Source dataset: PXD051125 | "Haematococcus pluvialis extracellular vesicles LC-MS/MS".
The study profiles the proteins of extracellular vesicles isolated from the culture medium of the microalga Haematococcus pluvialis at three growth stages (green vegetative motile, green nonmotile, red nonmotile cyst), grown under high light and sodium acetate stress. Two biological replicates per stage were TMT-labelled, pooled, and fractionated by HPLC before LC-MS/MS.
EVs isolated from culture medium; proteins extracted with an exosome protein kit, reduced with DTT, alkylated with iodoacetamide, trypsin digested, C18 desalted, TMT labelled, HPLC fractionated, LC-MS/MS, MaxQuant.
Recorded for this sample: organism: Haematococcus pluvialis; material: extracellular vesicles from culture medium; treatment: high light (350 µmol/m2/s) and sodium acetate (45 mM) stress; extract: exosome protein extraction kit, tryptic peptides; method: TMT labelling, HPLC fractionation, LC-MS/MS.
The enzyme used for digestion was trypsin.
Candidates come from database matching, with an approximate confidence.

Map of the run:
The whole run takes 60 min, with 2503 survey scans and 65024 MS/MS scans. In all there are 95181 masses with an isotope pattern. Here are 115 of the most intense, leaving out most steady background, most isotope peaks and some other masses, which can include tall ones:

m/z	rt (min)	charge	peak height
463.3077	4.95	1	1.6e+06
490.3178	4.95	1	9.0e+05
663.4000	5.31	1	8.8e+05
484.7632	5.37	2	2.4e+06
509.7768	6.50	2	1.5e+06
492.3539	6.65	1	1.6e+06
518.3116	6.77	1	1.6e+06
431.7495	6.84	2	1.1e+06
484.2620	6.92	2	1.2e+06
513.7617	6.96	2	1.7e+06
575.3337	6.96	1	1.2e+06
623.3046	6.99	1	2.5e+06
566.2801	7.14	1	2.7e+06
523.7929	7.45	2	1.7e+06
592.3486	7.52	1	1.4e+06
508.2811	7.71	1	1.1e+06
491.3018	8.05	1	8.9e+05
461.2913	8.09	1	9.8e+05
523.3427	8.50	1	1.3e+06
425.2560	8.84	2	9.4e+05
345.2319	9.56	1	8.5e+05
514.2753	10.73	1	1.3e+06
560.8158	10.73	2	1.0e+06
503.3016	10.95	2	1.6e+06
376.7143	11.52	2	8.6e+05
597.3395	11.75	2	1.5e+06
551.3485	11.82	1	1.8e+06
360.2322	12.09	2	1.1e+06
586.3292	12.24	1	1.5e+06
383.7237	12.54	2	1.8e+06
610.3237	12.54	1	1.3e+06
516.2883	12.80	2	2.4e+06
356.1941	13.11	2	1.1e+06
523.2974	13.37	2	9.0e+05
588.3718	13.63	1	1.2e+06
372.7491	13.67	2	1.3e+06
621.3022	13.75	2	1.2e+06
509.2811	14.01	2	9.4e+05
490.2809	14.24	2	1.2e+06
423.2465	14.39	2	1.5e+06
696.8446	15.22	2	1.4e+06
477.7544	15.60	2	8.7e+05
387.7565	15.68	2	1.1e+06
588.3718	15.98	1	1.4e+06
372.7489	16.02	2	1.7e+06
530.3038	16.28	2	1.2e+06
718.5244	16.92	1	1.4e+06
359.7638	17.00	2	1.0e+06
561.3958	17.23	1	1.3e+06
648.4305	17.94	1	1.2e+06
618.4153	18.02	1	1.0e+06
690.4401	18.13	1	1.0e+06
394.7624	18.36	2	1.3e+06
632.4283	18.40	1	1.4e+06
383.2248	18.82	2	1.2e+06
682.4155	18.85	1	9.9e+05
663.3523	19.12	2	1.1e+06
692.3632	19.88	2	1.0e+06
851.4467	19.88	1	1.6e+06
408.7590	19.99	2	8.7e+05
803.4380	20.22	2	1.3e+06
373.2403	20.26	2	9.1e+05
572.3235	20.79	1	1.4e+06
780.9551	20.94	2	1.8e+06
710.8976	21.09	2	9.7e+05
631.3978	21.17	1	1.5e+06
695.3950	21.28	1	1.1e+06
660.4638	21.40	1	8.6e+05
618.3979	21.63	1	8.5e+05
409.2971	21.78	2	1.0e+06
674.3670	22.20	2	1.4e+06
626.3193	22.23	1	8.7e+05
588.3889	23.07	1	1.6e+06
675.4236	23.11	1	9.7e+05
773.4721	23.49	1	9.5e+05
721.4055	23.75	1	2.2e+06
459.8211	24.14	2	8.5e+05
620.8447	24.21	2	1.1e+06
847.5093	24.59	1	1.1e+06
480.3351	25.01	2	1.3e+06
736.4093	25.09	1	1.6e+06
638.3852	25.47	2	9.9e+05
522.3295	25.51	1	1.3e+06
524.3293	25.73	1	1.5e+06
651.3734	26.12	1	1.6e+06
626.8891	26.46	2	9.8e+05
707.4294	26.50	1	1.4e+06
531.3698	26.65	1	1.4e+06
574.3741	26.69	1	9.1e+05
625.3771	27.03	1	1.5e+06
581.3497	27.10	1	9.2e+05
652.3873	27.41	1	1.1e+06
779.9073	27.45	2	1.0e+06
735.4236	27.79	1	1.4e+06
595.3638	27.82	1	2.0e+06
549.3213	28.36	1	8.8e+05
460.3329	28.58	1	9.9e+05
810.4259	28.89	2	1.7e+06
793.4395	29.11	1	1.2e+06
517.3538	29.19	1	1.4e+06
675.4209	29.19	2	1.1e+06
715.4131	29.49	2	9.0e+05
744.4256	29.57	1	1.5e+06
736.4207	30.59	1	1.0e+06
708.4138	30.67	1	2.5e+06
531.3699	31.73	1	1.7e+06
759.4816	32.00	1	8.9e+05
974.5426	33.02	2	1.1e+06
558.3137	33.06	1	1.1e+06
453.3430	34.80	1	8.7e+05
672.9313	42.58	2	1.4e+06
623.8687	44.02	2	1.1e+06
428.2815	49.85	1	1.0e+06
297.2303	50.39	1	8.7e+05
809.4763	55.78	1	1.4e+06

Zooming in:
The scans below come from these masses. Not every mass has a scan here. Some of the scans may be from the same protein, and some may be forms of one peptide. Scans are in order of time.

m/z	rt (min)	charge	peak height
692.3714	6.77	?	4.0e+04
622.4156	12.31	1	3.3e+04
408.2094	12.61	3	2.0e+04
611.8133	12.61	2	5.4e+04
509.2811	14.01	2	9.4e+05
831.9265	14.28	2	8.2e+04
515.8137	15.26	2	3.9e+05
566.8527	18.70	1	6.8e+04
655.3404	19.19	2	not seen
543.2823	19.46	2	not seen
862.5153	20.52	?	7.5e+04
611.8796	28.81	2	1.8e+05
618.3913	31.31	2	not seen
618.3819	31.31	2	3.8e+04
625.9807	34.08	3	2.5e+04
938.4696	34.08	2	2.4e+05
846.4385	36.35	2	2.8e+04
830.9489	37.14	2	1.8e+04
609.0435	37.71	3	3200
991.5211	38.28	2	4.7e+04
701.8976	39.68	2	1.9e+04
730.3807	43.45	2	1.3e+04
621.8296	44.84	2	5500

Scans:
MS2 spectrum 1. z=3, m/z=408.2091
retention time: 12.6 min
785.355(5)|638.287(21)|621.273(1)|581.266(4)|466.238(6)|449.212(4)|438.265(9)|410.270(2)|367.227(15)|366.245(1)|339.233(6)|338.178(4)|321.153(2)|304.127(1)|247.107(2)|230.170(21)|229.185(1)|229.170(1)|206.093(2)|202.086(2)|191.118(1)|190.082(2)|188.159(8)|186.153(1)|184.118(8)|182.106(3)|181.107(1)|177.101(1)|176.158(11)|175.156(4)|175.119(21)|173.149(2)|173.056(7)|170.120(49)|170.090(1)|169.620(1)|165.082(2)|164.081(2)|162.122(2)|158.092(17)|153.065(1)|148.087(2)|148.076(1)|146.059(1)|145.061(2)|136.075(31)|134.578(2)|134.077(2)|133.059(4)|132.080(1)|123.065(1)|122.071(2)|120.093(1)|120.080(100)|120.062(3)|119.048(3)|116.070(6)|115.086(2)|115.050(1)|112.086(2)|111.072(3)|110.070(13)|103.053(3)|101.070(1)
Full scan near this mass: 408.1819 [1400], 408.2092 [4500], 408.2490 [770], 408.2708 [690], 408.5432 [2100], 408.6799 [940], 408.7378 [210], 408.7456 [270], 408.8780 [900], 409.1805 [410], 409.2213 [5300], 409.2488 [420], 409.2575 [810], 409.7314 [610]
Top candidate: (tmt)-HAFGDQYR
Chance of being right: 99%
Protein: Isocitrate dehydrogenase [NADP] (HaLaN_26619, A0A6A0A6L7, Haematococcus lacustris)
Annotated peaks:
101.070: imm(Q)
110.070: imm(H)
111.072: imm(H) isotope
112.086: imm(R-NH3)
120.080: imm(F)
136.075: imm(Y)
145.061: GD-CO internal
158.092: y(1)-NH3
173.056: GD internal
175.119: y(1)
184.118: b(1)++
230.170: tag ion
321.153: y(2)-NH3
338.178: y(2)
339.233: a(1)
367.227: b(1)
410.270: a(2)
438.265: b(2)
449.212: y(3)-NH3
466.238: y(3)
581.266: y(4)
638.287: y(5)
785.355: y(6)

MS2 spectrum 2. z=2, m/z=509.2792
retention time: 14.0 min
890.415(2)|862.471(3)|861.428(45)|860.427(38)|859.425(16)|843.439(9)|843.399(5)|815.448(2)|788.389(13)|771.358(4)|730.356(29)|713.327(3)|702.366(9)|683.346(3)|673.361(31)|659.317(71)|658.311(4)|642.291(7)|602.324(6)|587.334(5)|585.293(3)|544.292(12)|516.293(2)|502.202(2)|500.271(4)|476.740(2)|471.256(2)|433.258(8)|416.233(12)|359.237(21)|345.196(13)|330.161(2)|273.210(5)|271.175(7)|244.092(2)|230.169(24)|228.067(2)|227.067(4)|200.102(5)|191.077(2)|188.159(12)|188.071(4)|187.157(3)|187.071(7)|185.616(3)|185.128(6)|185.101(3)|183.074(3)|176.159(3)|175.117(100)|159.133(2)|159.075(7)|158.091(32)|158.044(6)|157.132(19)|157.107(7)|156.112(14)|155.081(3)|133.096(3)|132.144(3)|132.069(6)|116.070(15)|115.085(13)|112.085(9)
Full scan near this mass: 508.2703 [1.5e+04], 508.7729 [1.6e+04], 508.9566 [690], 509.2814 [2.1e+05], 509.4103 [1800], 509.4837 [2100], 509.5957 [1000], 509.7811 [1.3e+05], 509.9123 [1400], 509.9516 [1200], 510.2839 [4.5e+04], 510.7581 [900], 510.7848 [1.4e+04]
Top candidate: (tmt)-DAQDALR
Chance of being right: 95%
Protein: RRM domain-containing protein (HaLaN_06153, A0A699YKK7, Haematococcus lacustris)
Annotated peaks:
112.085: imm(R-NH3)
157.107: y(1)-H2O
157.132: AL-CO internal
158.091: y(1)-NH3
159.075: DA-CO internal
175.117: y(1)
185.128: AL internal
187.071: DA internal
200.102: AQ internal
230.169: tag ion
244.092: QD internal
271.175: y(2)-NH3
345.196: b(1)
359.237: y(3)
416.233: b(2)
500.271: p-H2O++
516.293: a(3)
544.292: b(3)
585.293: y(5)-NH3
602.324: y(5)
642.291: b(4)-NH3
659.317: b(4)
673.361: y(6)
713.327: b(5)-NH3
730.356: b(5)
815.448: a(6)
843.439: b(6)

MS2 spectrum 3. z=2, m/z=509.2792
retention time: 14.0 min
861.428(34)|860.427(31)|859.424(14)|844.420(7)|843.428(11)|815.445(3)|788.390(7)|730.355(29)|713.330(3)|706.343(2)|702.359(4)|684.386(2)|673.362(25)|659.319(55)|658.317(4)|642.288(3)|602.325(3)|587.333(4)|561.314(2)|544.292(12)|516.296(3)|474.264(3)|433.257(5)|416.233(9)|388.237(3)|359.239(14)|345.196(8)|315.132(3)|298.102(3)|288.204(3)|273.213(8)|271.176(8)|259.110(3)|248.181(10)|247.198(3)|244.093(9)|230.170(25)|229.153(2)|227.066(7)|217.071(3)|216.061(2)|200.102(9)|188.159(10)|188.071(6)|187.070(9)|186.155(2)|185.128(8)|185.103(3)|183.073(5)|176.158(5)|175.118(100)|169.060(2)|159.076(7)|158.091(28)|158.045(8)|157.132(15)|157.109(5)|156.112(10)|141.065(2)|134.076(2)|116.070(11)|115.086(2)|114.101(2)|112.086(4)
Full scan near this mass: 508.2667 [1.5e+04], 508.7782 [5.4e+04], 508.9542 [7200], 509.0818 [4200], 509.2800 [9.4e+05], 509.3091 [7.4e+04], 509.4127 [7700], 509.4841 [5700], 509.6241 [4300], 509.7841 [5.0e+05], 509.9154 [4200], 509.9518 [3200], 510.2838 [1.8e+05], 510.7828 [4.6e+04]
The same precursor as scan 2 and at about the same time. The peaks in common include scan 2's b(2), b(3), b(4), b(5), y(1), y(3), y(5) and y(6).
Top candidate: (tmt)-DAQDALR
Chance of being right: 98%
Protein: RRM domain-containing protein (HaLaN_06153, A0A699YKK7, Haematococcus lacustris)
Annotated peaks:
112.086: imm(R-NH3)
157.109: y(1)-H2O
157.132: AL-CO internal
158.091: y(1)-NH3
159.076: DA-CO internal
175.118: y(1)
185.128: AL internal
187.070: DA internal
200.102: AQ internal
230.170: tag ion
244.093: QD internal
271.176: y(2)-NH3
288.204: y(2)
315.132: AQD internal
345.196: b(1)
359.239: y(3)
388.237: a(2)
416.233: b(2)
474.264: y(4)
516.296: a(3)
544.292: b(3)
602.325: y(5)
642.288: b(4)-NH3
659.319: b(4)
673.362: y(6)
702.359: a(5)
713.330: b(5)-NH3
730.355: b(5)

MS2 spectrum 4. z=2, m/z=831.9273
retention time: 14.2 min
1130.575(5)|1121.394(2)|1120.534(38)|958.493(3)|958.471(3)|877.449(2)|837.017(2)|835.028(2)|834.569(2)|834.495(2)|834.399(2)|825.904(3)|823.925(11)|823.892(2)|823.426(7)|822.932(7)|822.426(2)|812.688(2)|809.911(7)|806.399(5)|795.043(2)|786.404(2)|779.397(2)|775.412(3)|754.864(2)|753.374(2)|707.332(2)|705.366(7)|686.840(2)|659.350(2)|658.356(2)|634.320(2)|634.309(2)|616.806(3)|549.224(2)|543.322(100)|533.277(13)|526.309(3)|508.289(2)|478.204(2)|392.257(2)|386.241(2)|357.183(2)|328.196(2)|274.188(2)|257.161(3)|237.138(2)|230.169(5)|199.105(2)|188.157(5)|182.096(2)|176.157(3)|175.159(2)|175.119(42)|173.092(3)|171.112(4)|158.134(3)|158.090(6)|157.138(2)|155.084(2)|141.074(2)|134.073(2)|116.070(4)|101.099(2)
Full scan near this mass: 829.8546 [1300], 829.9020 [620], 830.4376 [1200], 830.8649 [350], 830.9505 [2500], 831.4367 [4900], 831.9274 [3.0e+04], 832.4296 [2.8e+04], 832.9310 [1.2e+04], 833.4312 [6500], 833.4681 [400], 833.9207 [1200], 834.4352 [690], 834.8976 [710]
Top candidate: (tmt)-TSDTATAQDPTAVR
Chance of being right: 99%
Protein: Brefeldin A-inhibited guanine nucleotide-exchange 2-like (HaLaN_09930, A0A699YWK6, Haematococcus lacustris)
Annotated peaks:
158.090: y(1)-NH3
171.112: AV internal
173.092: TA internal
175.119: y(1)
230.169: tag ion
257.161: y(2)-NH3
274.188: y(2)
328.196: y(3)-NH3
526.309: y(5)-NH3
533.277: b(3)
543.322: y(5)
634.320: b(4)
658.356: y(6)
705.366: b(5)
786.404: y(7)
806.399: b(6)
822.932: p-H2O++
823.426: p-NH3++
823.925: p-NH3++ isotope
877.449: b(7)
958.493: y(9)
1120.534: b(9)
1130.575: y(11)

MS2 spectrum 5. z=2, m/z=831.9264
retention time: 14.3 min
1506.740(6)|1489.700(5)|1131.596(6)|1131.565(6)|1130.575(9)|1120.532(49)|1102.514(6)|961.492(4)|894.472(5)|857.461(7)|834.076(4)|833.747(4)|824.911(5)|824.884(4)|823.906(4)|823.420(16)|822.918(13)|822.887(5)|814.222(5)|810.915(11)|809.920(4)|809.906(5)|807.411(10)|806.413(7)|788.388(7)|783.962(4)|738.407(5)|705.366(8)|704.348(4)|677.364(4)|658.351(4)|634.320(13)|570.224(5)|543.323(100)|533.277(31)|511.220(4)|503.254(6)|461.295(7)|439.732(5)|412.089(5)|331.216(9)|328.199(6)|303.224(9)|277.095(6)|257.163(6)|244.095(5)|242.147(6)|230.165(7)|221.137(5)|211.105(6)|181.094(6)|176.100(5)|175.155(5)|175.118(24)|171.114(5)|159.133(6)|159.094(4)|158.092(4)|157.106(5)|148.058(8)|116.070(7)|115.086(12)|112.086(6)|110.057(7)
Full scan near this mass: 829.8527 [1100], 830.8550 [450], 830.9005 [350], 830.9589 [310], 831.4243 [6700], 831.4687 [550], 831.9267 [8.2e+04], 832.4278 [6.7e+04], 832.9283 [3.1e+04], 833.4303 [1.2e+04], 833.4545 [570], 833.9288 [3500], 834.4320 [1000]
The same precursor as scan 4 and at about the same time. Recurring here: that scan's b(4), b(5), b(6), b(9), y(1), y(5), y(6) and y(11).
Top candidate: (tmt)-TSDTATAQDPTAVR
Chance of being right: 99%
Protein: Brefeldin A-inhibited guanine nucleotide-exchange 2-like (HaLaN_09930, A0A699YWK6, Haematococcus lacustris)
Annotated peaks:
112.086: imm(R-NH3)
158.092: y(1)-NH3
171.114: AV internal
175.118: y(1)
257.163: y(2)-NH3
303.224: a(1)
328.199: y(3)-NH3
331.216: b(1)
533.277: b(3)
543.323: y(5)
634.320: b(4)
658.351: y(6)
677.364: a(5)
705.366: b(5)
788.388: b(6)-H2O
806.413: b(6)
822.918: p-H2O++
823.420: p-NH3++
857.461: y(8)
1102.514: b(9)-H2O
1120.532: b(9)
1130.575: y(11)

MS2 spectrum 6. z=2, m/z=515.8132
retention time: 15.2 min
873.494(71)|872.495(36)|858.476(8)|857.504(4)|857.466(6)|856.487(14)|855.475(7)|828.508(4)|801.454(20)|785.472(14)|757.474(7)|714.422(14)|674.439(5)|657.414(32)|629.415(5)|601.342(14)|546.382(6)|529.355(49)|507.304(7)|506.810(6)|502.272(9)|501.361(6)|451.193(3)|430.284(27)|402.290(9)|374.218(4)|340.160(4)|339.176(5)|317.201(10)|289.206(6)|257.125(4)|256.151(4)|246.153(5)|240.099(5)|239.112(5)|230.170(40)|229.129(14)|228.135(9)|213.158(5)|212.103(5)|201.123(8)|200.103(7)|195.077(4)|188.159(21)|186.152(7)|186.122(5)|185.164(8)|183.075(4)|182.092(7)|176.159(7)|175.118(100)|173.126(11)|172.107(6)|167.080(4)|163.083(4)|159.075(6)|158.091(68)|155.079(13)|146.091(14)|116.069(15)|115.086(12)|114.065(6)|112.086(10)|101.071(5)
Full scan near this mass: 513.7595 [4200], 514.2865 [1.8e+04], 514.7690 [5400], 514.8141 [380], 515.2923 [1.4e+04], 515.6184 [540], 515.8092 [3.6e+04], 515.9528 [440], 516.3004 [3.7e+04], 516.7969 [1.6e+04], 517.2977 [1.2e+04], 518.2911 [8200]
Top candidate: (tmt)-SLVQQAR
Chance of being right: 95%
Protein: Proteasome subunit alpha type (HaLaN_01588, A0A699YJ26, Haematococcus lacustris)
Annotated peaks:
101.071: imm(Q)
112.086: imm(R-NH3)
158.091: y(1)-NH3
172.107: QA-CO internal
175.118: y(1)
185.164: LV-CO internal
200.103: QA internal
213.158: LV internal
228.135: VQ internal
229.129: y(2)-NH3
230.170: tag ion
246.153: y(2)
257.125: QQ internal
289.206: a(1)
317.201: b(1)
374.218: y(3)
402.290: a(2)
430.284: b(2)
501.361: a(3)
502.272: y(4)
506.810: p-H2O++
507.304: p-NH3++
529.355: b(3)
601.342: y(5)
629.415: a(4)
657.414: b(4)
714.422: y(6)
757.474: a(5)
785.472: b(5)

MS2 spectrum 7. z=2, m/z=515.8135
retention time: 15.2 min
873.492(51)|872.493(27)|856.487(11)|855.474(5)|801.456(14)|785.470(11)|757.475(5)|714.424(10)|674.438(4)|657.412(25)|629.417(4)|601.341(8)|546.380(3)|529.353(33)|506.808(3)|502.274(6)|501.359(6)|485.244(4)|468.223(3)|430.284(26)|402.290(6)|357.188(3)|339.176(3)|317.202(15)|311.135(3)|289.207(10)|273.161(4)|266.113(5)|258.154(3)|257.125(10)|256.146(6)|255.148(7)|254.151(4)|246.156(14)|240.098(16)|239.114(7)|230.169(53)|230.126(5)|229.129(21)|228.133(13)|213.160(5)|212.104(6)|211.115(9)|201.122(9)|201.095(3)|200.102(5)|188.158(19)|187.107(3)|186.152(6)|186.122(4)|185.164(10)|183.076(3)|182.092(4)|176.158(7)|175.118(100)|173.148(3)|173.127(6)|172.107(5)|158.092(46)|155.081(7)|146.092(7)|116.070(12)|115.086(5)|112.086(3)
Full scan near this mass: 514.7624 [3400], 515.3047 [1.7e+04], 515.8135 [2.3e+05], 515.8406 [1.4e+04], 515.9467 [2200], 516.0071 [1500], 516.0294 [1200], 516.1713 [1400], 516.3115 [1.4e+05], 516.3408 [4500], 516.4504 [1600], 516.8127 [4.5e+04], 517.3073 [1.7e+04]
Same precursor as scan 6 and at about the same time. Recurring here: scan 6's b(3), b(4), b(5), y(1), y(2), y(4), y(5) and y(6).
Top candidate: (tmt)-SLVQQAR
Chance of being right: 95%
Protein: Proteasome subunit alpha type (HaLaN_01588, A0A699YJ26, Haematococcus lacustris)
Annotated peaks:
112.086: imm(R-NH3)
158.092: y(1)-NH3
172.107: QA-CO internal
175.118: y(1)
185.164: LV-CO internal
200.102: QA internal
213.160: LV internal
228.133: VQ internal
229.129: y(2)-NH3
230.169: tag ion
246.156: y(2)
257.125: QQ internal
289.207: a(1)
317.202: b(1)
357.188: y(3)-NH3
402.290: a(2)
430.284: b(2)
485.244: y(4)-NH3
501.359: a(3)
502.274: y(4)
506.808: p-H2O++
529.353: b(3)
601.341: y(5)
629.417: a(4)
657.412: b(4)
714.424: y(6)
757.475: a(5)
785.470: b(5)

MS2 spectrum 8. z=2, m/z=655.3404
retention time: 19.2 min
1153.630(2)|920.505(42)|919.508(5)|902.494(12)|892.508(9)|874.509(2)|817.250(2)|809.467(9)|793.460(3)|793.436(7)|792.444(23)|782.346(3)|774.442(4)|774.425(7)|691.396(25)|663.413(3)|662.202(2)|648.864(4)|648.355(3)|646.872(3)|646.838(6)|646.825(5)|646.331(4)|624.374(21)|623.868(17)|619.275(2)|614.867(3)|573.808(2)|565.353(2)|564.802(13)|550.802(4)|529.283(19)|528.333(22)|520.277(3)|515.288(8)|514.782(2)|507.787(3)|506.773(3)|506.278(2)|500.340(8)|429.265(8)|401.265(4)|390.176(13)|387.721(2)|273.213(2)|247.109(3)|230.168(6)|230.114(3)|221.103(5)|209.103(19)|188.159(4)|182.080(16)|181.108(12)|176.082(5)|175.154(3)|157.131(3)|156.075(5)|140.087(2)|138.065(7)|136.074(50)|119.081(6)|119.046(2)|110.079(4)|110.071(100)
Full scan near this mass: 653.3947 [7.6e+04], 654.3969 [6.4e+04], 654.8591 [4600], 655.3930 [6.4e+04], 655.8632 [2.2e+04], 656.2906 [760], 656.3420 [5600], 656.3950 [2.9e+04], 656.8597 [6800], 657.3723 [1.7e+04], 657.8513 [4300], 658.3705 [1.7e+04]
Top candidate: (tmt)-AQVYTQHAY
Chance of being right: 99%
Protein: Proteasome subunit alpha type (HaLaN_01588, A0A699YJ26, Haematococcus lacustris)
Annotated peaks:
110.071: imm(H)
136.074: imm(Y)
181.108: HA-CO internal
182.080: y(1)
209.103: HA internal
230.114: TQ internal
230.168: tag ion
273.213: a(1)
390.176: y(3)
429.265: b(2)
500.340: a(3)
520.277: b(7)-H2O++
528.333: b(3)
529.283: b(7)++
564.802: b(8)++
646.331: p-H2O++
646.825: p-NH3++
646.838: p-H2O++ isotope
691.396: b(4)
782.346: y(6)
792.444: b(5)
892.508: a(6)
902.494: b(6)-H2O
920.505: b(6)

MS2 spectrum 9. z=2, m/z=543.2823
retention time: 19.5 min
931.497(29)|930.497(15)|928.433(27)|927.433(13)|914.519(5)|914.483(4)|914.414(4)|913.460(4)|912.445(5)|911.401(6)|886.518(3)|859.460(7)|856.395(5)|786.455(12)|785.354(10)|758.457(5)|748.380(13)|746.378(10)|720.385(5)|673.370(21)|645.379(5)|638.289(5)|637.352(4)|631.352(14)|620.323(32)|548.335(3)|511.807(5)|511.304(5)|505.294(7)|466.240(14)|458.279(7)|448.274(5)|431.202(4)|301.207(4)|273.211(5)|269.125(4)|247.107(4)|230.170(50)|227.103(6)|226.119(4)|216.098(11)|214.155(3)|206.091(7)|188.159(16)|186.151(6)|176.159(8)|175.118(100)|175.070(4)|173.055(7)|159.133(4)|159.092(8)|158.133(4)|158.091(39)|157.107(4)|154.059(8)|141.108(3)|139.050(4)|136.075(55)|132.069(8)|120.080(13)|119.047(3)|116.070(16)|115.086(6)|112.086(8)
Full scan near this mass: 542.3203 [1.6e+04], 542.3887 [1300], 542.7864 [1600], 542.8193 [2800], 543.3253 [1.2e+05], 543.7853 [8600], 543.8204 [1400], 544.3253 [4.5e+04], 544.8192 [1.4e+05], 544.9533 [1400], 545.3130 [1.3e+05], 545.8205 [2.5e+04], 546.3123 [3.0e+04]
Compared with scan 1, this peptide measures about 137.06 Da lighter. Shared peaks include that scan's y(1), y(3), y(5) and y(6). Moved by the same mass: that scan's b(2) to 301.207 (b(1) here).
Top candidate: (tmt)-AFGDQYR
Chance of being right: 98%
Protein: Isocitrate dehydrogenase [NADP] (HaLaN_26619, A0A6A0A6L7, Haematococcus lacustris)
Annotated peaks:
112.086: imm(R-NH3)
120.080: imm(F)
136.075: imm(Y)
157.107: y(1)-H2O
158.091: y(1)-NH3
173.055: GD internal
175.118: y(1)
230.170: tag ion
273.211: a(1)
301.207: b(1)
448.274: b(2)
466.240: y(3)
505.294: b(3)
620.323: b(4)
638.289: y(5)
720.385: a(5)
748.380: b(5)
785.354: y(6)

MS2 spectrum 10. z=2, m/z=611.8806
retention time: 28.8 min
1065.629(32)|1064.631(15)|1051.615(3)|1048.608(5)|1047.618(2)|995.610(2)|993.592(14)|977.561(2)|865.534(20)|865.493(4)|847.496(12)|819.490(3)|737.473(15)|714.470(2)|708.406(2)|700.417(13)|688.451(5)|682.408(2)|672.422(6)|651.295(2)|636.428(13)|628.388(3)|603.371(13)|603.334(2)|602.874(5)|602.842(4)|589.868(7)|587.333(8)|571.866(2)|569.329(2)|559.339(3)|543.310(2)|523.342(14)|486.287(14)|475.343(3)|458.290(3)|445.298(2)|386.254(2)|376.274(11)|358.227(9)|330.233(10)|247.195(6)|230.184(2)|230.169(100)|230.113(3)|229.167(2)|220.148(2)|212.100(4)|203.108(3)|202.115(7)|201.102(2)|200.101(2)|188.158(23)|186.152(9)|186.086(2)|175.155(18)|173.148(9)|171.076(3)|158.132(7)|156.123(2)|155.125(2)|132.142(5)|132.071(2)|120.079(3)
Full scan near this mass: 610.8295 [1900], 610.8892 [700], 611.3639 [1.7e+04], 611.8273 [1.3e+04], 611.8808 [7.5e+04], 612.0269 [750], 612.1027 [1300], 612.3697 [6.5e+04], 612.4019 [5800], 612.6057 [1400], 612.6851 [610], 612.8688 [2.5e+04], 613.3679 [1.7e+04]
Top candidate: (tmt)-AGQTIFK(tmt)
Chance of being right: 65%
Protein: Cyclic nucleotide-binding domain-containing protein (HaLaN_24984, A0A699ZV67, Haematococcus lacustris), if the peptide is right
Annotated peaks:
120.079: imm(F)
230.169: tag ion
330.233: a(2)
358.227: b(2)
376.274: y(1)
458.290: a(3)
486.287: b(3)
523.342: y(2)
559.339: a(4)
587.333: b(4)
602.874: p-H2O++
603.371: p-NH3++
636.428: y(3)
672.422: a(5)
682.408: b(5)-H2O
700.417: b(5)
737.473: y(4)
865.534: y(5)

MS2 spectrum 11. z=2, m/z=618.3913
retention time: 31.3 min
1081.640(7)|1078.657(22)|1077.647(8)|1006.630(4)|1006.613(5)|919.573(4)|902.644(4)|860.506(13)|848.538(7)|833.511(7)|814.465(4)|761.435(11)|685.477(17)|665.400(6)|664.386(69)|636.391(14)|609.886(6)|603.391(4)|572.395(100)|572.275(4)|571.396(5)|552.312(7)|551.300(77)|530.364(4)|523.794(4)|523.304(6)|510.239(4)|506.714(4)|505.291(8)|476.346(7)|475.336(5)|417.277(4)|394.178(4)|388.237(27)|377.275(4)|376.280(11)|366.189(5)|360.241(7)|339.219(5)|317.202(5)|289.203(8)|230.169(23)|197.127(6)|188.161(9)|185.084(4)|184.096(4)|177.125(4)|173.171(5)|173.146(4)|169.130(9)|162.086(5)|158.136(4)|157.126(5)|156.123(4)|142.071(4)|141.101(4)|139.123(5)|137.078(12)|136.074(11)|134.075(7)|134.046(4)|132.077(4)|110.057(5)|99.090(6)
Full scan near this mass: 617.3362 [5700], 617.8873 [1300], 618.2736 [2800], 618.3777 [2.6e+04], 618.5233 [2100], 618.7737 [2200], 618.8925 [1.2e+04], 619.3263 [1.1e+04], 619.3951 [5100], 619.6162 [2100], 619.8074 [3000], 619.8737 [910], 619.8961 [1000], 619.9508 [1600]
Top candidate: (tmt)-SAYIPVK(tmt)
Chance of being right: 99%
Protein: Spliceosome-associated protein 130 B isoform C (HaLaN_06918, A0A699YQB4, Haematococcus lacustris)
Annotated peaks:
136.074: imm(Y)
197.127: PV internal
230.169: tag ion
289.203: a(1)
317.202: b(1)
360.241: a(2)
376.280: y(1)
388.237: b(2)
475.336: y(2)
523.304: a(3)
551.300: b(3)
572.395: y(3)
636.391: a(4)
664.386: b(4)
685.477: y(4)
761.435: b(5)
848.538: y(5)
860.506: b(6)
919.573: y(6)

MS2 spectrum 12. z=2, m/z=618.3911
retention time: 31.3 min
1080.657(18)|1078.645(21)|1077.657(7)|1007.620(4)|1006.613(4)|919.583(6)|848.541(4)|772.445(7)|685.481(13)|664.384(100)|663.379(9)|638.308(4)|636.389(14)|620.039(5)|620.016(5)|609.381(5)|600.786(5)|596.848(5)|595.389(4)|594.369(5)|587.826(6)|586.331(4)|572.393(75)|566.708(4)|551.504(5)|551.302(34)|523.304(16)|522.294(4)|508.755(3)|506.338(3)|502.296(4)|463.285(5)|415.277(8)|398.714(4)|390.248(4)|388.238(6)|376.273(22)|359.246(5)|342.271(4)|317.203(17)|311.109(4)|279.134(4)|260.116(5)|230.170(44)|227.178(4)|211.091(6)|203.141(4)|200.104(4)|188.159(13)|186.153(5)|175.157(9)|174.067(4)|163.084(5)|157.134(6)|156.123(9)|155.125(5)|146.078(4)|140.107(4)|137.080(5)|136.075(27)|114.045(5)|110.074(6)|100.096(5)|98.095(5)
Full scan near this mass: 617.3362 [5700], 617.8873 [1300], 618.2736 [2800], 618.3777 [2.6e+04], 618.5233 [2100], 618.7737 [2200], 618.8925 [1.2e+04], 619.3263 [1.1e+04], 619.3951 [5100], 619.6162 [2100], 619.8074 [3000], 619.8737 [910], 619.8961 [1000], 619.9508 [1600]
Same precursor as scan 11 and at about the same time. Recurring here: scan 11's b(2), b(3), b(4), y(1), y(3), y(4), y(5) and y(6).
Top candidate: (tmt)-SAYIPVK(tmt)
Chance of being right: 95%
Protein: Spliceosome-associated protein 130 B isoform C (HaLaN_06918, A0A699YQB4, Haematococcus lacustris)
Annotated peaks:
136.075: imm(Y)
137.080: imm(Y) isotope
230.170: tag ion
317.203: b(1)
359.246: y(1)-NH3
376.273: y(1)
388.238: b(2)
523.304: a(3)
551.302: b(3)
572.393: y(3)
609.381: p-H2O++
636.389: a(4)
664.384: b(4)
685.481: y(4)
848.541: y(5)
919.583: y(6)

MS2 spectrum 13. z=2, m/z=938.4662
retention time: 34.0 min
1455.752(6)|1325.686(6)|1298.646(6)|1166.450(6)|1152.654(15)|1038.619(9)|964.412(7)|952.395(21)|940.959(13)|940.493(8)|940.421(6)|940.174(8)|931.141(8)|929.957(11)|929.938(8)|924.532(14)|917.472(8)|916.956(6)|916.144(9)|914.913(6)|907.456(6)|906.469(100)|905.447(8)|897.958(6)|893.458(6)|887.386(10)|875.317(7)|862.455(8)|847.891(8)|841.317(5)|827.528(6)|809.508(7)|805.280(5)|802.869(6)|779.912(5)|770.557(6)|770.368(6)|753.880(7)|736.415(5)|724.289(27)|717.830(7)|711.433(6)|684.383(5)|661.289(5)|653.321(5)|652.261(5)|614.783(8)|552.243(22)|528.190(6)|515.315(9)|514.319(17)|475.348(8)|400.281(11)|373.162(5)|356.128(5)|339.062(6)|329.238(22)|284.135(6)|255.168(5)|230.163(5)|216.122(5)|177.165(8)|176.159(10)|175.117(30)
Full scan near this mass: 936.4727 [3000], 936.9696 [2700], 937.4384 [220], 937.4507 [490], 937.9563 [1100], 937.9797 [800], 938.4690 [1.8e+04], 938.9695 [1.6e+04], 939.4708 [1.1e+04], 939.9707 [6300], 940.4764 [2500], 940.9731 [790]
Top candidate: (tmt)-VANPVVDLDGDEM(ox)TR
Chance of being right: 99%
Protein: Isocitrate dehydrogenase [NADP] (HaLaN_26619, A0A6A0A6L7, Haematococcus lacustris)
Annotated peaks:
175.117: y(1)
329.238: b(1)
400.281: b(2)
514.319: b(3)
552.243: y(4)
724.289: y(6)
809.508: b(6)
906.469: p-CH4SO++
924.532: b(7)
929.957: p-NH3++
952.395: y(8)
1152.654: b(9)

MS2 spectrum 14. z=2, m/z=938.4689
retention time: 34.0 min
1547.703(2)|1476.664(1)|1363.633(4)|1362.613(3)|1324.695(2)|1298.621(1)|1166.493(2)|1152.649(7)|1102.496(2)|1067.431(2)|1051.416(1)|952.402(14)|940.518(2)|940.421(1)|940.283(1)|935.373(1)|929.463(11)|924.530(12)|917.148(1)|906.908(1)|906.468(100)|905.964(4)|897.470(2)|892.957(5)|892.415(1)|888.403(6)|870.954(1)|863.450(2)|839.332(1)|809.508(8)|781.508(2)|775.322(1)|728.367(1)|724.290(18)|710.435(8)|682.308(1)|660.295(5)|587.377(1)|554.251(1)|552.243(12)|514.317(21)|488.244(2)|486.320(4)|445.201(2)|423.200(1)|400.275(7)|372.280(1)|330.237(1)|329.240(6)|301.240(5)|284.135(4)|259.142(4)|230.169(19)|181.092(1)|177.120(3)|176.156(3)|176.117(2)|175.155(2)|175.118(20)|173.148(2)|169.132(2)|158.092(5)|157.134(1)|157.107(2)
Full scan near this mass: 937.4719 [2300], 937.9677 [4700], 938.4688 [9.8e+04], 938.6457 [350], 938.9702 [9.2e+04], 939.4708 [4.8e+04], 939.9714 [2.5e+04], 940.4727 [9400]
Same precursor as scan 13 and at about the same time. Recurring here: that scan's b(3), b(6), b(7), b(9), y(1), y(4), y(6) and y(8).
Top candidate: (tmt)-VANPVVDLDGDEM(ox)TR
Chance of being right: 99%
Protein: Isocitrate dehydrogenase [NADP] (HaLaN_26619, A0A6A0A6L7, Haematococcus lacustris)
Annotated peaks:
157.107: y(1)-H2O
158.092: y(1)-NH3
175.118: y(1)
230.169: tag ion
259.142: y(2)-NH3
301.240: a(1)
329.240: b(1)
372.280: a(2)
400.275: b(2)
423.200: y(3)
486.320: a(3)
488.244: y(4)-CH4SO
514.317: b(3)
552.243: y(4)
660.295: y(6)-CH4SO
710.435: b(5)
724.290: y(6)
775.322: y(7)-CH4SO
781.508: a(6)
809.508: b(6)
839.332: y(7)
888.403: y(8)-CH4SO
906.468: p-CH4SO++
924.530: b(7)
929.463: p-H2O++
935.373: y(8)-NH3
952.402: y(8)
1067.431: y(9)
1102.496: y(10)-CH4SO
1152.649: b(9)
1166.493: y(10)
1298.621: y(12)-CH4SO
1324.695: b(11)
1362.613: y(12)
1476.664: y(13)
1547.703: y(14)

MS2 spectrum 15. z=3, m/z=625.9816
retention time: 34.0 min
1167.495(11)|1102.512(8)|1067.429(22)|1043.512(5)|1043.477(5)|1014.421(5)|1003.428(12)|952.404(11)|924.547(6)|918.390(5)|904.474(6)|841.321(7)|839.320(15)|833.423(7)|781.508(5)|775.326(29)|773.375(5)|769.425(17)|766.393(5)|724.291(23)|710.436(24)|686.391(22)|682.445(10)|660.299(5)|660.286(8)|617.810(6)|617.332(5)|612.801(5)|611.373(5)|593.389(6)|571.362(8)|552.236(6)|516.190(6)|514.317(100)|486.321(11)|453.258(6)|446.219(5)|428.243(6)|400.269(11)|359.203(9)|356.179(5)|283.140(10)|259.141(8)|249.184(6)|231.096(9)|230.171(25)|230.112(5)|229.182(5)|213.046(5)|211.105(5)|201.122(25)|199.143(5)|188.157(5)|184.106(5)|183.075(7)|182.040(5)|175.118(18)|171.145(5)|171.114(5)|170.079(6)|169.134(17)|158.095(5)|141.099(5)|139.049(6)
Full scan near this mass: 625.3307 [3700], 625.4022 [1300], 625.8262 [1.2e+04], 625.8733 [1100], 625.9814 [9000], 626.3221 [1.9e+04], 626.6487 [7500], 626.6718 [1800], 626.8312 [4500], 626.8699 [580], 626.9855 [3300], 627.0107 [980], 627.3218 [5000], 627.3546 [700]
Same neutral mass as scan 14, at another charge and at about the same time. The peaks in common include scan 14's b(5), b(7), y(1), y(4), y(6), y(7), y(8) and y(9).
Top candidate: (tmt)-VANPVVDLDGDEM(ox)TR
Chance of being right: 99%
Protein: Isocitrate dehydrogenase [NADP] (HaLaN_26619, A0A6A0A6L7, Haematococcus lacustris)
Annotated peaks:
158.095: y(1)-NH3
175.118: y(1)
230.171: tag ion
259.141: y(2)-NH3
283.140: ANP internal
359.203: y(3)-CH4SO
400.269: b(2)
486.321: a(3)
514.317: b(3)
552.236: y(4)
611.373: b(4)
682.445: a(5)
710.436: b(5)
724.291: y(6)
775.326: y(7)-CH4SO
839.320: y(7)
924.547: b(7)
952.404: y(8)
1003.428: y(9)-CH4SO
1067.429: y(9)

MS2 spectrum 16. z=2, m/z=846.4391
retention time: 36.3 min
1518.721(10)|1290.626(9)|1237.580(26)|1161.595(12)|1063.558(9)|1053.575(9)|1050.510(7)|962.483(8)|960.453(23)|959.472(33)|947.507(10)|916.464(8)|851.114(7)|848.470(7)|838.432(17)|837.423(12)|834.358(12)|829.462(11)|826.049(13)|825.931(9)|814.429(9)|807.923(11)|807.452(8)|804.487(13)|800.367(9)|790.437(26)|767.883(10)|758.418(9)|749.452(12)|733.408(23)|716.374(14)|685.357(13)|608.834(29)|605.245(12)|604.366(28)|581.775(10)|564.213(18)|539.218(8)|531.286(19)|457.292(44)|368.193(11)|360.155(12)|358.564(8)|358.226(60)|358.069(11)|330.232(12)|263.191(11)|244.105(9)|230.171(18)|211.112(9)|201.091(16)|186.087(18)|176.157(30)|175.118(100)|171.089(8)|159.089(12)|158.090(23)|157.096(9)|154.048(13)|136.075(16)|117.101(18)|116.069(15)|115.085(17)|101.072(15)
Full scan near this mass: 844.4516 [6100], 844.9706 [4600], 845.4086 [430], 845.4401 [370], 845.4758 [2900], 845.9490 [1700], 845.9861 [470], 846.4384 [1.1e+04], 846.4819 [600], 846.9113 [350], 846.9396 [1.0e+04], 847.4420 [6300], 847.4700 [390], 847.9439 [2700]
Top candidate: (tmt)-QVFEGWNAEVQR
Chance of being right: 99%
Protein: Uncharacterized protein (HaLaN_24599, A0A6A0A3J8, Haematococcus lacustris)
Annotated peaks:
101.072: imm(Q)
158.090: y(1)-NH3
159.089: imm(W)
175.118: y(1)
186.087: NA internal
230.171: tag ion
330.232: a(1)
358.226: b(1)
457.292: b(2)
531.286: y(4)
604.366: b(3)
716.374: y(6)
733.408: b(4)
790.437: b(5)
837.423: p-H2O++
959.472: y(8)
1161.595: b(8)
1290.626: b(9)

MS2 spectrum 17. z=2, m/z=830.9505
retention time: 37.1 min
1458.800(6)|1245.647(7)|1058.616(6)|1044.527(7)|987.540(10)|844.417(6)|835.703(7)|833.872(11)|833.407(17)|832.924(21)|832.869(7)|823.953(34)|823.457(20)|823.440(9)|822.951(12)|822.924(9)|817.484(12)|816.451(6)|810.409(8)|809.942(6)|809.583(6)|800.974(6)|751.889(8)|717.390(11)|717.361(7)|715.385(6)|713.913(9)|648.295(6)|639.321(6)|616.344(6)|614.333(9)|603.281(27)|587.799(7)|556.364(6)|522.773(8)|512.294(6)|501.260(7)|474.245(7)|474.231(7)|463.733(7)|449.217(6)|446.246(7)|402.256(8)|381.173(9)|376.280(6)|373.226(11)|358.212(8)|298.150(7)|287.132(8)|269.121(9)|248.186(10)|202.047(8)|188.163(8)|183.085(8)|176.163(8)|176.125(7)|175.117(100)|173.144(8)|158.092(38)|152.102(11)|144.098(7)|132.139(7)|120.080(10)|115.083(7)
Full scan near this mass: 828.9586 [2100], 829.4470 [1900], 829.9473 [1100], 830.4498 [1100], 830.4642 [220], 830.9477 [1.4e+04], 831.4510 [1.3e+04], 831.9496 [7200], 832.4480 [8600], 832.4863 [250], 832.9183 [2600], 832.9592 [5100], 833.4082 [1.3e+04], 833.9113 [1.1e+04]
Top candidate: (tmt)-EDEIQTVVTLER
Chance of being right: 90%
Protein: Peptidase M16 family protein (HaLaN_31238, A0A6A0AGK0, Haematococcus lacustris)
Annotated peaks:
158.092: y(1)-NH3
175.117: y(1)
287.132: y(2)-NH3
446.246: a(2)
474.245: b(2)
501.260: y(4)-NH3
603.281: b(3)
817.484: y(7)
844.417: b(5)
1044.527: b(7)
1058.616: y(9)

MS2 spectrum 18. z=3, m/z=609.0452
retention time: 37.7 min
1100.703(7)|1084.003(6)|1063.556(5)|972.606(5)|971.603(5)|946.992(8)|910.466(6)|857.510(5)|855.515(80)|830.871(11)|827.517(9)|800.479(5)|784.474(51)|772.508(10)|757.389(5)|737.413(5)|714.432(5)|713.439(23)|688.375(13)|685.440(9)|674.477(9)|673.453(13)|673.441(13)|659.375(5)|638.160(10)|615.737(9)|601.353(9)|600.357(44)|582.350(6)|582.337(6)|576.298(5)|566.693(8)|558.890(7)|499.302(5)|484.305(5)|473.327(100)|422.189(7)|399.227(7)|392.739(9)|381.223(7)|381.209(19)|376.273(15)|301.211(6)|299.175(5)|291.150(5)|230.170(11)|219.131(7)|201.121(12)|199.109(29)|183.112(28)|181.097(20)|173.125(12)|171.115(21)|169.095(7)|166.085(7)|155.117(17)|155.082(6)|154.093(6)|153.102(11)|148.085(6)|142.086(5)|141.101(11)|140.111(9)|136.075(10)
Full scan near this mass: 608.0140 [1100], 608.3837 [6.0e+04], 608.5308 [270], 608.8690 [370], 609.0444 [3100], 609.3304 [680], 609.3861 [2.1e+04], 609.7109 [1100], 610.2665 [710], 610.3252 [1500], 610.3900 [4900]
Top candidate: (tmt)-APTTIAAPTVTVPK(tmt)
Chance of being right: 99%
Protein: DFDF domain-containing protein (HaLaN_15927, A0A699ZC94, Haematococcus lacustris)
Annotated peaks:
141.101: AP-CO internal
169.095: AP internal
181.097: PT-H2O internal
183.112: TV-H2O internal
199.109: PT internal
201.121: TV internal
230.170: tag ion
301.211: b(1)
376.273: y(1)
473.327: y(2)
499.302: b(3)
582.350: b(4)-H2O
600.357: b(4)
673.441: y(4)
685.440: a(5)
713.439: b(5)
714.432: y(12)++
772.508: y(5)
784.474: b(6)
827.517: a(7)
855.515: b(7)

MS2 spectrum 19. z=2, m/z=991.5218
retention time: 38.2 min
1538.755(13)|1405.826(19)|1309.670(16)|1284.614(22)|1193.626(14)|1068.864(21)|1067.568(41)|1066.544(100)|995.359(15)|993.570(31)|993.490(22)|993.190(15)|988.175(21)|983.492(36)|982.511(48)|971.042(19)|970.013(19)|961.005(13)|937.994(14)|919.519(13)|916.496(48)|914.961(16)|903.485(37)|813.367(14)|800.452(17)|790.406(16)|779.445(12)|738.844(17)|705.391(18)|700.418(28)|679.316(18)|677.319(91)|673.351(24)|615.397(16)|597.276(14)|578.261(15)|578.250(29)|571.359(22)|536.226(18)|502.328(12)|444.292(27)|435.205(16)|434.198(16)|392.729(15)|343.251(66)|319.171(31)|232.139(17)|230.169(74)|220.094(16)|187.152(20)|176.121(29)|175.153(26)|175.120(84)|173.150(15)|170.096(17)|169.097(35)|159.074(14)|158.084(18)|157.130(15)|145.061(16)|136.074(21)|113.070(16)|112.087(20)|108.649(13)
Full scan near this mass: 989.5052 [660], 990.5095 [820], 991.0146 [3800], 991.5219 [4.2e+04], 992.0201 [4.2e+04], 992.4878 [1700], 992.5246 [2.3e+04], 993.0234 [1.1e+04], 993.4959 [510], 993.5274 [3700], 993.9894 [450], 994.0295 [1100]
Top candidate: (tmt)-ITGAQTDYLIVGSDSGR
Chance of being right: 99%
Protein: Spliceosome-associated protein 130 B isoform C (HaLaN_06918, A0A699YQB4, Haematococcus lacustris)
Annotated peaks:
112.087: imm(R-NH3)
136.074: imm(Y)
175.120: y(1)
230.169: tag ion
232.139: y(2)
319.171: y(3)
343.251: b(1)
434.198: y(4)
578.250: y(6)
677.319: y(7)
700.418: b(5)
790.406: y(8)
903.485: y(9)
916.496: b(7)
982.511: p-H2O++
1066.544: y(10)
1538.755: y(15)

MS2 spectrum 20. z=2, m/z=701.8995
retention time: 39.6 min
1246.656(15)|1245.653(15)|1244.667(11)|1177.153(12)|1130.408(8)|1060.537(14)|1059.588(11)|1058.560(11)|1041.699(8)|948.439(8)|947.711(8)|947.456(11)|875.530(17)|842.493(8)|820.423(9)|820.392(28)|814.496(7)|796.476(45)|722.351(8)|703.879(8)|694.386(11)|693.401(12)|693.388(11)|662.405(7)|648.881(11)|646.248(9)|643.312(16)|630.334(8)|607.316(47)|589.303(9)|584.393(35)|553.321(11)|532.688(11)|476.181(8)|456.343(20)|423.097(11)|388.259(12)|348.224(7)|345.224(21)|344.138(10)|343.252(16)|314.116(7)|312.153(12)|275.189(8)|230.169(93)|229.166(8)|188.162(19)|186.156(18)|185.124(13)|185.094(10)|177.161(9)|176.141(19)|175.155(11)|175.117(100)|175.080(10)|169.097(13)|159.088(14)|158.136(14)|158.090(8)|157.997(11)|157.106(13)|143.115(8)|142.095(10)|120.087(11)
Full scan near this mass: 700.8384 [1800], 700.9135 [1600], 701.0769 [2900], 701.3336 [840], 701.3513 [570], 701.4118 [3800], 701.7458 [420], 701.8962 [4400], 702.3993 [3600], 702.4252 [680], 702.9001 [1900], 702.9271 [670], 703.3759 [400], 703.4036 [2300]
Top candidate: (tmt)-IIQPDFDAVR
Chance of being right: 99%
Protein: indole-3-glycerol-phosphate synthase (HaLaN_19787, A0A699ZUE3, Haematococcus lacustris)
Annotated peaks:
157.106: y(1)-H2O
158.090: y(1)-NH3
175.117: y(1)
230.169: tag ion
343.252: b(1)
345.224: y(3)
456.343: b(2)
584.393: b(3)
589.303: y(5)-H2O
607.316: y(5)
693.388: p-NH3++
722.351: y(6)
796.476: b(5)
947.456: y(8)
1058.560: b(7)
1060.537: y(9)

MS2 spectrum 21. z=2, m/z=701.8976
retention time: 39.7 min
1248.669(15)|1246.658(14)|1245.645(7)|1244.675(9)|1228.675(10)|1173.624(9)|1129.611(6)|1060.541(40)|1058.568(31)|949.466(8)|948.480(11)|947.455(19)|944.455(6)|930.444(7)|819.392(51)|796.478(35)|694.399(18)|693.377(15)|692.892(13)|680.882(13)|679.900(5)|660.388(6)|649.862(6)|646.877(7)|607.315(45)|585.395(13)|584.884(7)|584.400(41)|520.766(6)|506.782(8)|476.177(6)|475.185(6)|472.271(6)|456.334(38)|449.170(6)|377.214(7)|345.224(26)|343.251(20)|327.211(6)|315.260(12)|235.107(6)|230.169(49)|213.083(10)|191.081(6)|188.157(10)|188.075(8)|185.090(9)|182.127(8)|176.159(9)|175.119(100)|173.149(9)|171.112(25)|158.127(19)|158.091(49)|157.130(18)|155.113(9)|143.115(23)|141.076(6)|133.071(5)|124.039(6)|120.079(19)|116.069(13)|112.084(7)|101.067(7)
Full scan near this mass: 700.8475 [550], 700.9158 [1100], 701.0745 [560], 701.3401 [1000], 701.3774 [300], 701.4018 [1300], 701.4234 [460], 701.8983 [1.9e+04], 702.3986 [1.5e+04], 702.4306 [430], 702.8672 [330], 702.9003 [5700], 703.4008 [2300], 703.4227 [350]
The same precursor as scan 20 and at about the same time. The peaks in common include scan 20's b(3), b(5), b(7), y(1), y(3), y(5), y(8) and y(9).
Top candidate: (tmt)-IIQPDFDAVR
Chance of being right: 99%
Protein: indole-3-glycerol-phosphate synthase (HaLaN_19787, A0A699ZUE3, Haematococcus lacustris)
Annotated peaks:
120.079: imm(F)
158.091: y(1)-NH3
171.112: AV internal
175.119: y(1)
230.169: tag ion
315.260: a(1)
327.211: y(3)-H2O
343.251: b(1)
345.224: y(3)
456.334: b(2)
475.185: PDFD internal
584.400: b(3)
607.315: y(5)
692.892: p-H2O++
693.377: p-NH3++
796.478: b(5)
819.392: y(7)
930.444: y(8)-NH3
947.455: y(8)
1058.568: b(7)
1060.541: y(9)
1129.611: b(8)
1228.675: b(9)

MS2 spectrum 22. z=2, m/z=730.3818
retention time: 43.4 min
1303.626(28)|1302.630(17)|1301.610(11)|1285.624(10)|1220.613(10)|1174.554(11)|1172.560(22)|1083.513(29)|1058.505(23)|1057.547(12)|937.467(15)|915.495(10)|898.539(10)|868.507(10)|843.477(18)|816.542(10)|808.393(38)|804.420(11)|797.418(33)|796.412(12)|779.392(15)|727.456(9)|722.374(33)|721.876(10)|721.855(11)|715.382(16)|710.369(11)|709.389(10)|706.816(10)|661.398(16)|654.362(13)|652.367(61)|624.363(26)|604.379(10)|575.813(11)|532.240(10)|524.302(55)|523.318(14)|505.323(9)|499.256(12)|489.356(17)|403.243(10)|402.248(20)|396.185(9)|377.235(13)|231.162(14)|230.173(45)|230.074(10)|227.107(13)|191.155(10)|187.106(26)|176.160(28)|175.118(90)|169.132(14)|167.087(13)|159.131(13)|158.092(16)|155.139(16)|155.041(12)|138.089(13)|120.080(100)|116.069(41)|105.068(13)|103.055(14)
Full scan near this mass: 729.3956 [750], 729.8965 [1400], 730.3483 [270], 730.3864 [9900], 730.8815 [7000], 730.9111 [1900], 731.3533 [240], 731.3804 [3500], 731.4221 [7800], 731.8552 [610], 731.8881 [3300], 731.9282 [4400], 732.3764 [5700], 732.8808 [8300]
Top candidate: (tmt)-FFQGSFDNLR
Chance of being right: 99%
Protein: indole-3-glycerol-phosphate synthase (HaLaN_19787, A0A699ZUE3, Haematococcus lacustris)
Annotated peaks:
120.080: imm(F)
158.092: y(1)-NH3
175.118: y(1)
230.074: DN internal
377.235: b(1)
396.185: y(7)-NH3++
402.248: y(3)
499.256: y(4)-H2O
524.302: b(2)
624.363: a(3)
652.367: b(3)
709.389: b(4)
721.876: p-NH3++
779.392: b(5)-NH3
796.412: b(5)
808.393: y(7)
1058.505: b(7)
1083.513: y(9)
1172.560: b(8)
1285.624: b(9)

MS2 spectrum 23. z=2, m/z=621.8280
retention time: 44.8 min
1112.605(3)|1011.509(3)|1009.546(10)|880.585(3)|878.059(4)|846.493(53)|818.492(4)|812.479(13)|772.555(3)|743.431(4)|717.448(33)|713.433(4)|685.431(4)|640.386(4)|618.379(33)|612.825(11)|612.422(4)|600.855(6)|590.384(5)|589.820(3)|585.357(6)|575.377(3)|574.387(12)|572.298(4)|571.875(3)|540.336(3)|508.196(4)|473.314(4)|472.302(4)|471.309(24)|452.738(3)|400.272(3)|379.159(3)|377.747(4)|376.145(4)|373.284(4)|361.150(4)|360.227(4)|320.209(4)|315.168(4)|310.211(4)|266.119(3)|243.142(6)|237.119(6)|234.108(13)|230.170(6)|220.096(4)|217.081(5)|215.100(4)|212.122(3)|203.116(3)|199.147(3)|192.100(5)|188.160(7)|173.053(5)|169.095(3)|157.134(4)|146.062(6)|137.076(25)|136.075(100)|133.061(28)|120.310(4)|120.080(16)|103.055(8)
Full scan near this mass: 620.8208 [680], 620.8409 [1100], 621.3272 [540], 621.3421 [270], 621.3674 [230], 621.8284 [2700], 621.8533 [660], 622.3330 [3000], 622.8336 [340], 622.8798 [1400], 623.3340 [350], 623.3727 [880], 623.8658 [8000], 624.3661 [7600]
Top candidate: (tmt)-GLAFVEYTN
Chance of being right: 99%
Protein: RRM domain-containing protein (HaLaN_06153, A0A699YKK7, Haematococcus lacustris)
Annotated peaks:
120.080: imm(F)
133.061: y(1)
136.075: imm(Y)
137.076: imm(Y) isotope
217.081: y(2)-NH3
230.170: tag ion
234.108: y(2)
379.159: y(3)-H2O
400.272: b(2)
471.309: b(3)
508.196: y(4)-H2O
590.384: a(4)
612.825: p-H2O++
618.379: b(4)
717.448: b(5)
818.492: a(6)
846.493: b(6)
1009.546: b(7)

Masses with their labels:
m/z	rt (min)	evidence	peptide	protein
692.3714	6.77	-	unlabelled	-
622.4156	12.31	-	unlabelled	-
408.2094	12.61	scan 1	(tmt)-HAFGDQYR	Isocitrate dehydrogenase [NADP] (A0A6A0A6L7)
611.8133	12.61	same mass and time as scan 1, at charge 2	(tmt)-HAFGDQYR	Isocitrate dehydrogenase [NADP] (A0A6A0A6L7)
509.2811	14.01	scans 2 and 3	(tmt)-DAQDALR	RRM domain-containing protein (A0A699YKK7)
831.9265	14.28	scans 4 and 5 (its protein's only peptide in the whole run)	(tmt)-TSDTATAQDPTAVR	Brefeldin A-inhibited guanine nucleotide-exchange 2-like (A0A699YWK6) (rests on one peptide)
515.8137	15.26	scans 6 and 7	(tmt)-SLVQQAR	Proteasome subunit alpha type (A0A699YJ26)
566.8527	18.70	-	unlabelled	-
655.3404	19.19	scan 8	(tmt)-AQVYTQHAY	Proteasome subunit alpha type (A0A699YJ26)
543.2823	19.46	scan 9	(tmt)-AFGDQYR	Isocitrate dehydrogenase [NADP] (A0A6A0A6L7)
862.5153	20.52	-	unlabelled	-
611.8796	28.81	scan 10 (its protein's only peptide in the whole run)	(tmt)-AGQTIFK(tmt) (uncertain)	Cyclic nucleotide-binding domain-containing protein (A0A699ZV67), if the peptide is right (rests on one peptide)
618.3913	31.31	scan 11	(tmt)-SAYIPVK(tmt)	Spliceosome-associated protein 130 B isoform C (A0A699YQB4)
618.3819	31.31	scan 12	(tmt)-SAYIPVK(tmt)	Spliceosome-associated protein 130 B isoform C (A0A699YQB4)
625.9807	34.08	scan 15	(tmt)-VANPVVDLDGDEM(ox)TR	Isocitrate dehydrogenase [NADP] (A0A6A0A6L7)
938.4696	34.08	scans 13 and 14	(tmt)-VANPVVDLDGDEM(ox)TR	Isocitrate dehydrogenase [NADP] (A0A6A0A6L7)
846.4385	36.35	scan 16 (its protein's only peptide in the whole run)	(tmt)-QVFEGWNAEVQR	Uncharacterized protein (A0A6A0A3J8) (rests on one peptide)
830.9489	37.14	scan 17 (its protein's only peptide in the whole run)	(tmt)-EDEIQTVVTLER	Peptidase M16 family protein (A0A6A0AGK0) (rests on one peptide)
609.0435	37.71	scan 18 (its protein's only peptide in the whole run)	(tmt)-APTTIAAPTVTVPK(tmt)	DFDF domain-containing protein (A0A699ZC94) (rests on one peptide)
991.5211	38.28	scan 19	(tmt)-ITGAQTDYLIVGSDSGR	Spliceosome-associated protein 130 B isoform C (A0A699YQB4)
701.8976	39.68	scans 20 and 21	(tmt)-IIQPDFDAVR	indole-3-glycerol-phosphate synthase (A0A699ZUE3)
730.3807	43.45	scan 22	(tmt)-FFQGSFDNLR	indole-3-glycerol-phosphate synthase (A0A699ZUE3)
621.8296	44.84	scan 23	(tmt)-GLAFVEYTN	RRM domain-containing protein (A0A699YKK7)

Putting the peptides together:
- Scans 1, 9, 13, 14 and 15: 3 peptides of Isocitrate dehydrogenase [NADP] (HaLaN_26619, A0A6A0A6L7, Haematococcus lacustris). These scans cover residues 9-23 and 136-143 of its 208 residues.
- Scans 2, 3 and 23: 2 peptides of RRM domain-containing protein (HaLaN_06153, A0A699YKK7, Haematococcus lacustris). These scans cover residues 10-18 and 21-27 of its 210 residues.
- Scans 6, 7 and 8: 2 peptides of Proteasome subunit alpha type (HaLaN_01588, A0A699YJ26, Haematococcus lacustris). These scans cover residues 29-35 and 62-70 of its 188 residues.
- Scans 11, 12 and 19: 2 peptides of Spliceosome-associated protein 130 B isoform C (HaLaN_06918, A0A699YQB4, Haematococcus lacustris). These scans cover residues 69-85 and 973-979 of its 992 residues.
- Scans 20, 21 and 22: 2 peptides of indole-3-glycerol-phosphate synthase (HaLaN_19787, A0A699ZUE3, Haematococcus lacustris). These scans cover residues 23-32 and 53-62 of its 228 residues.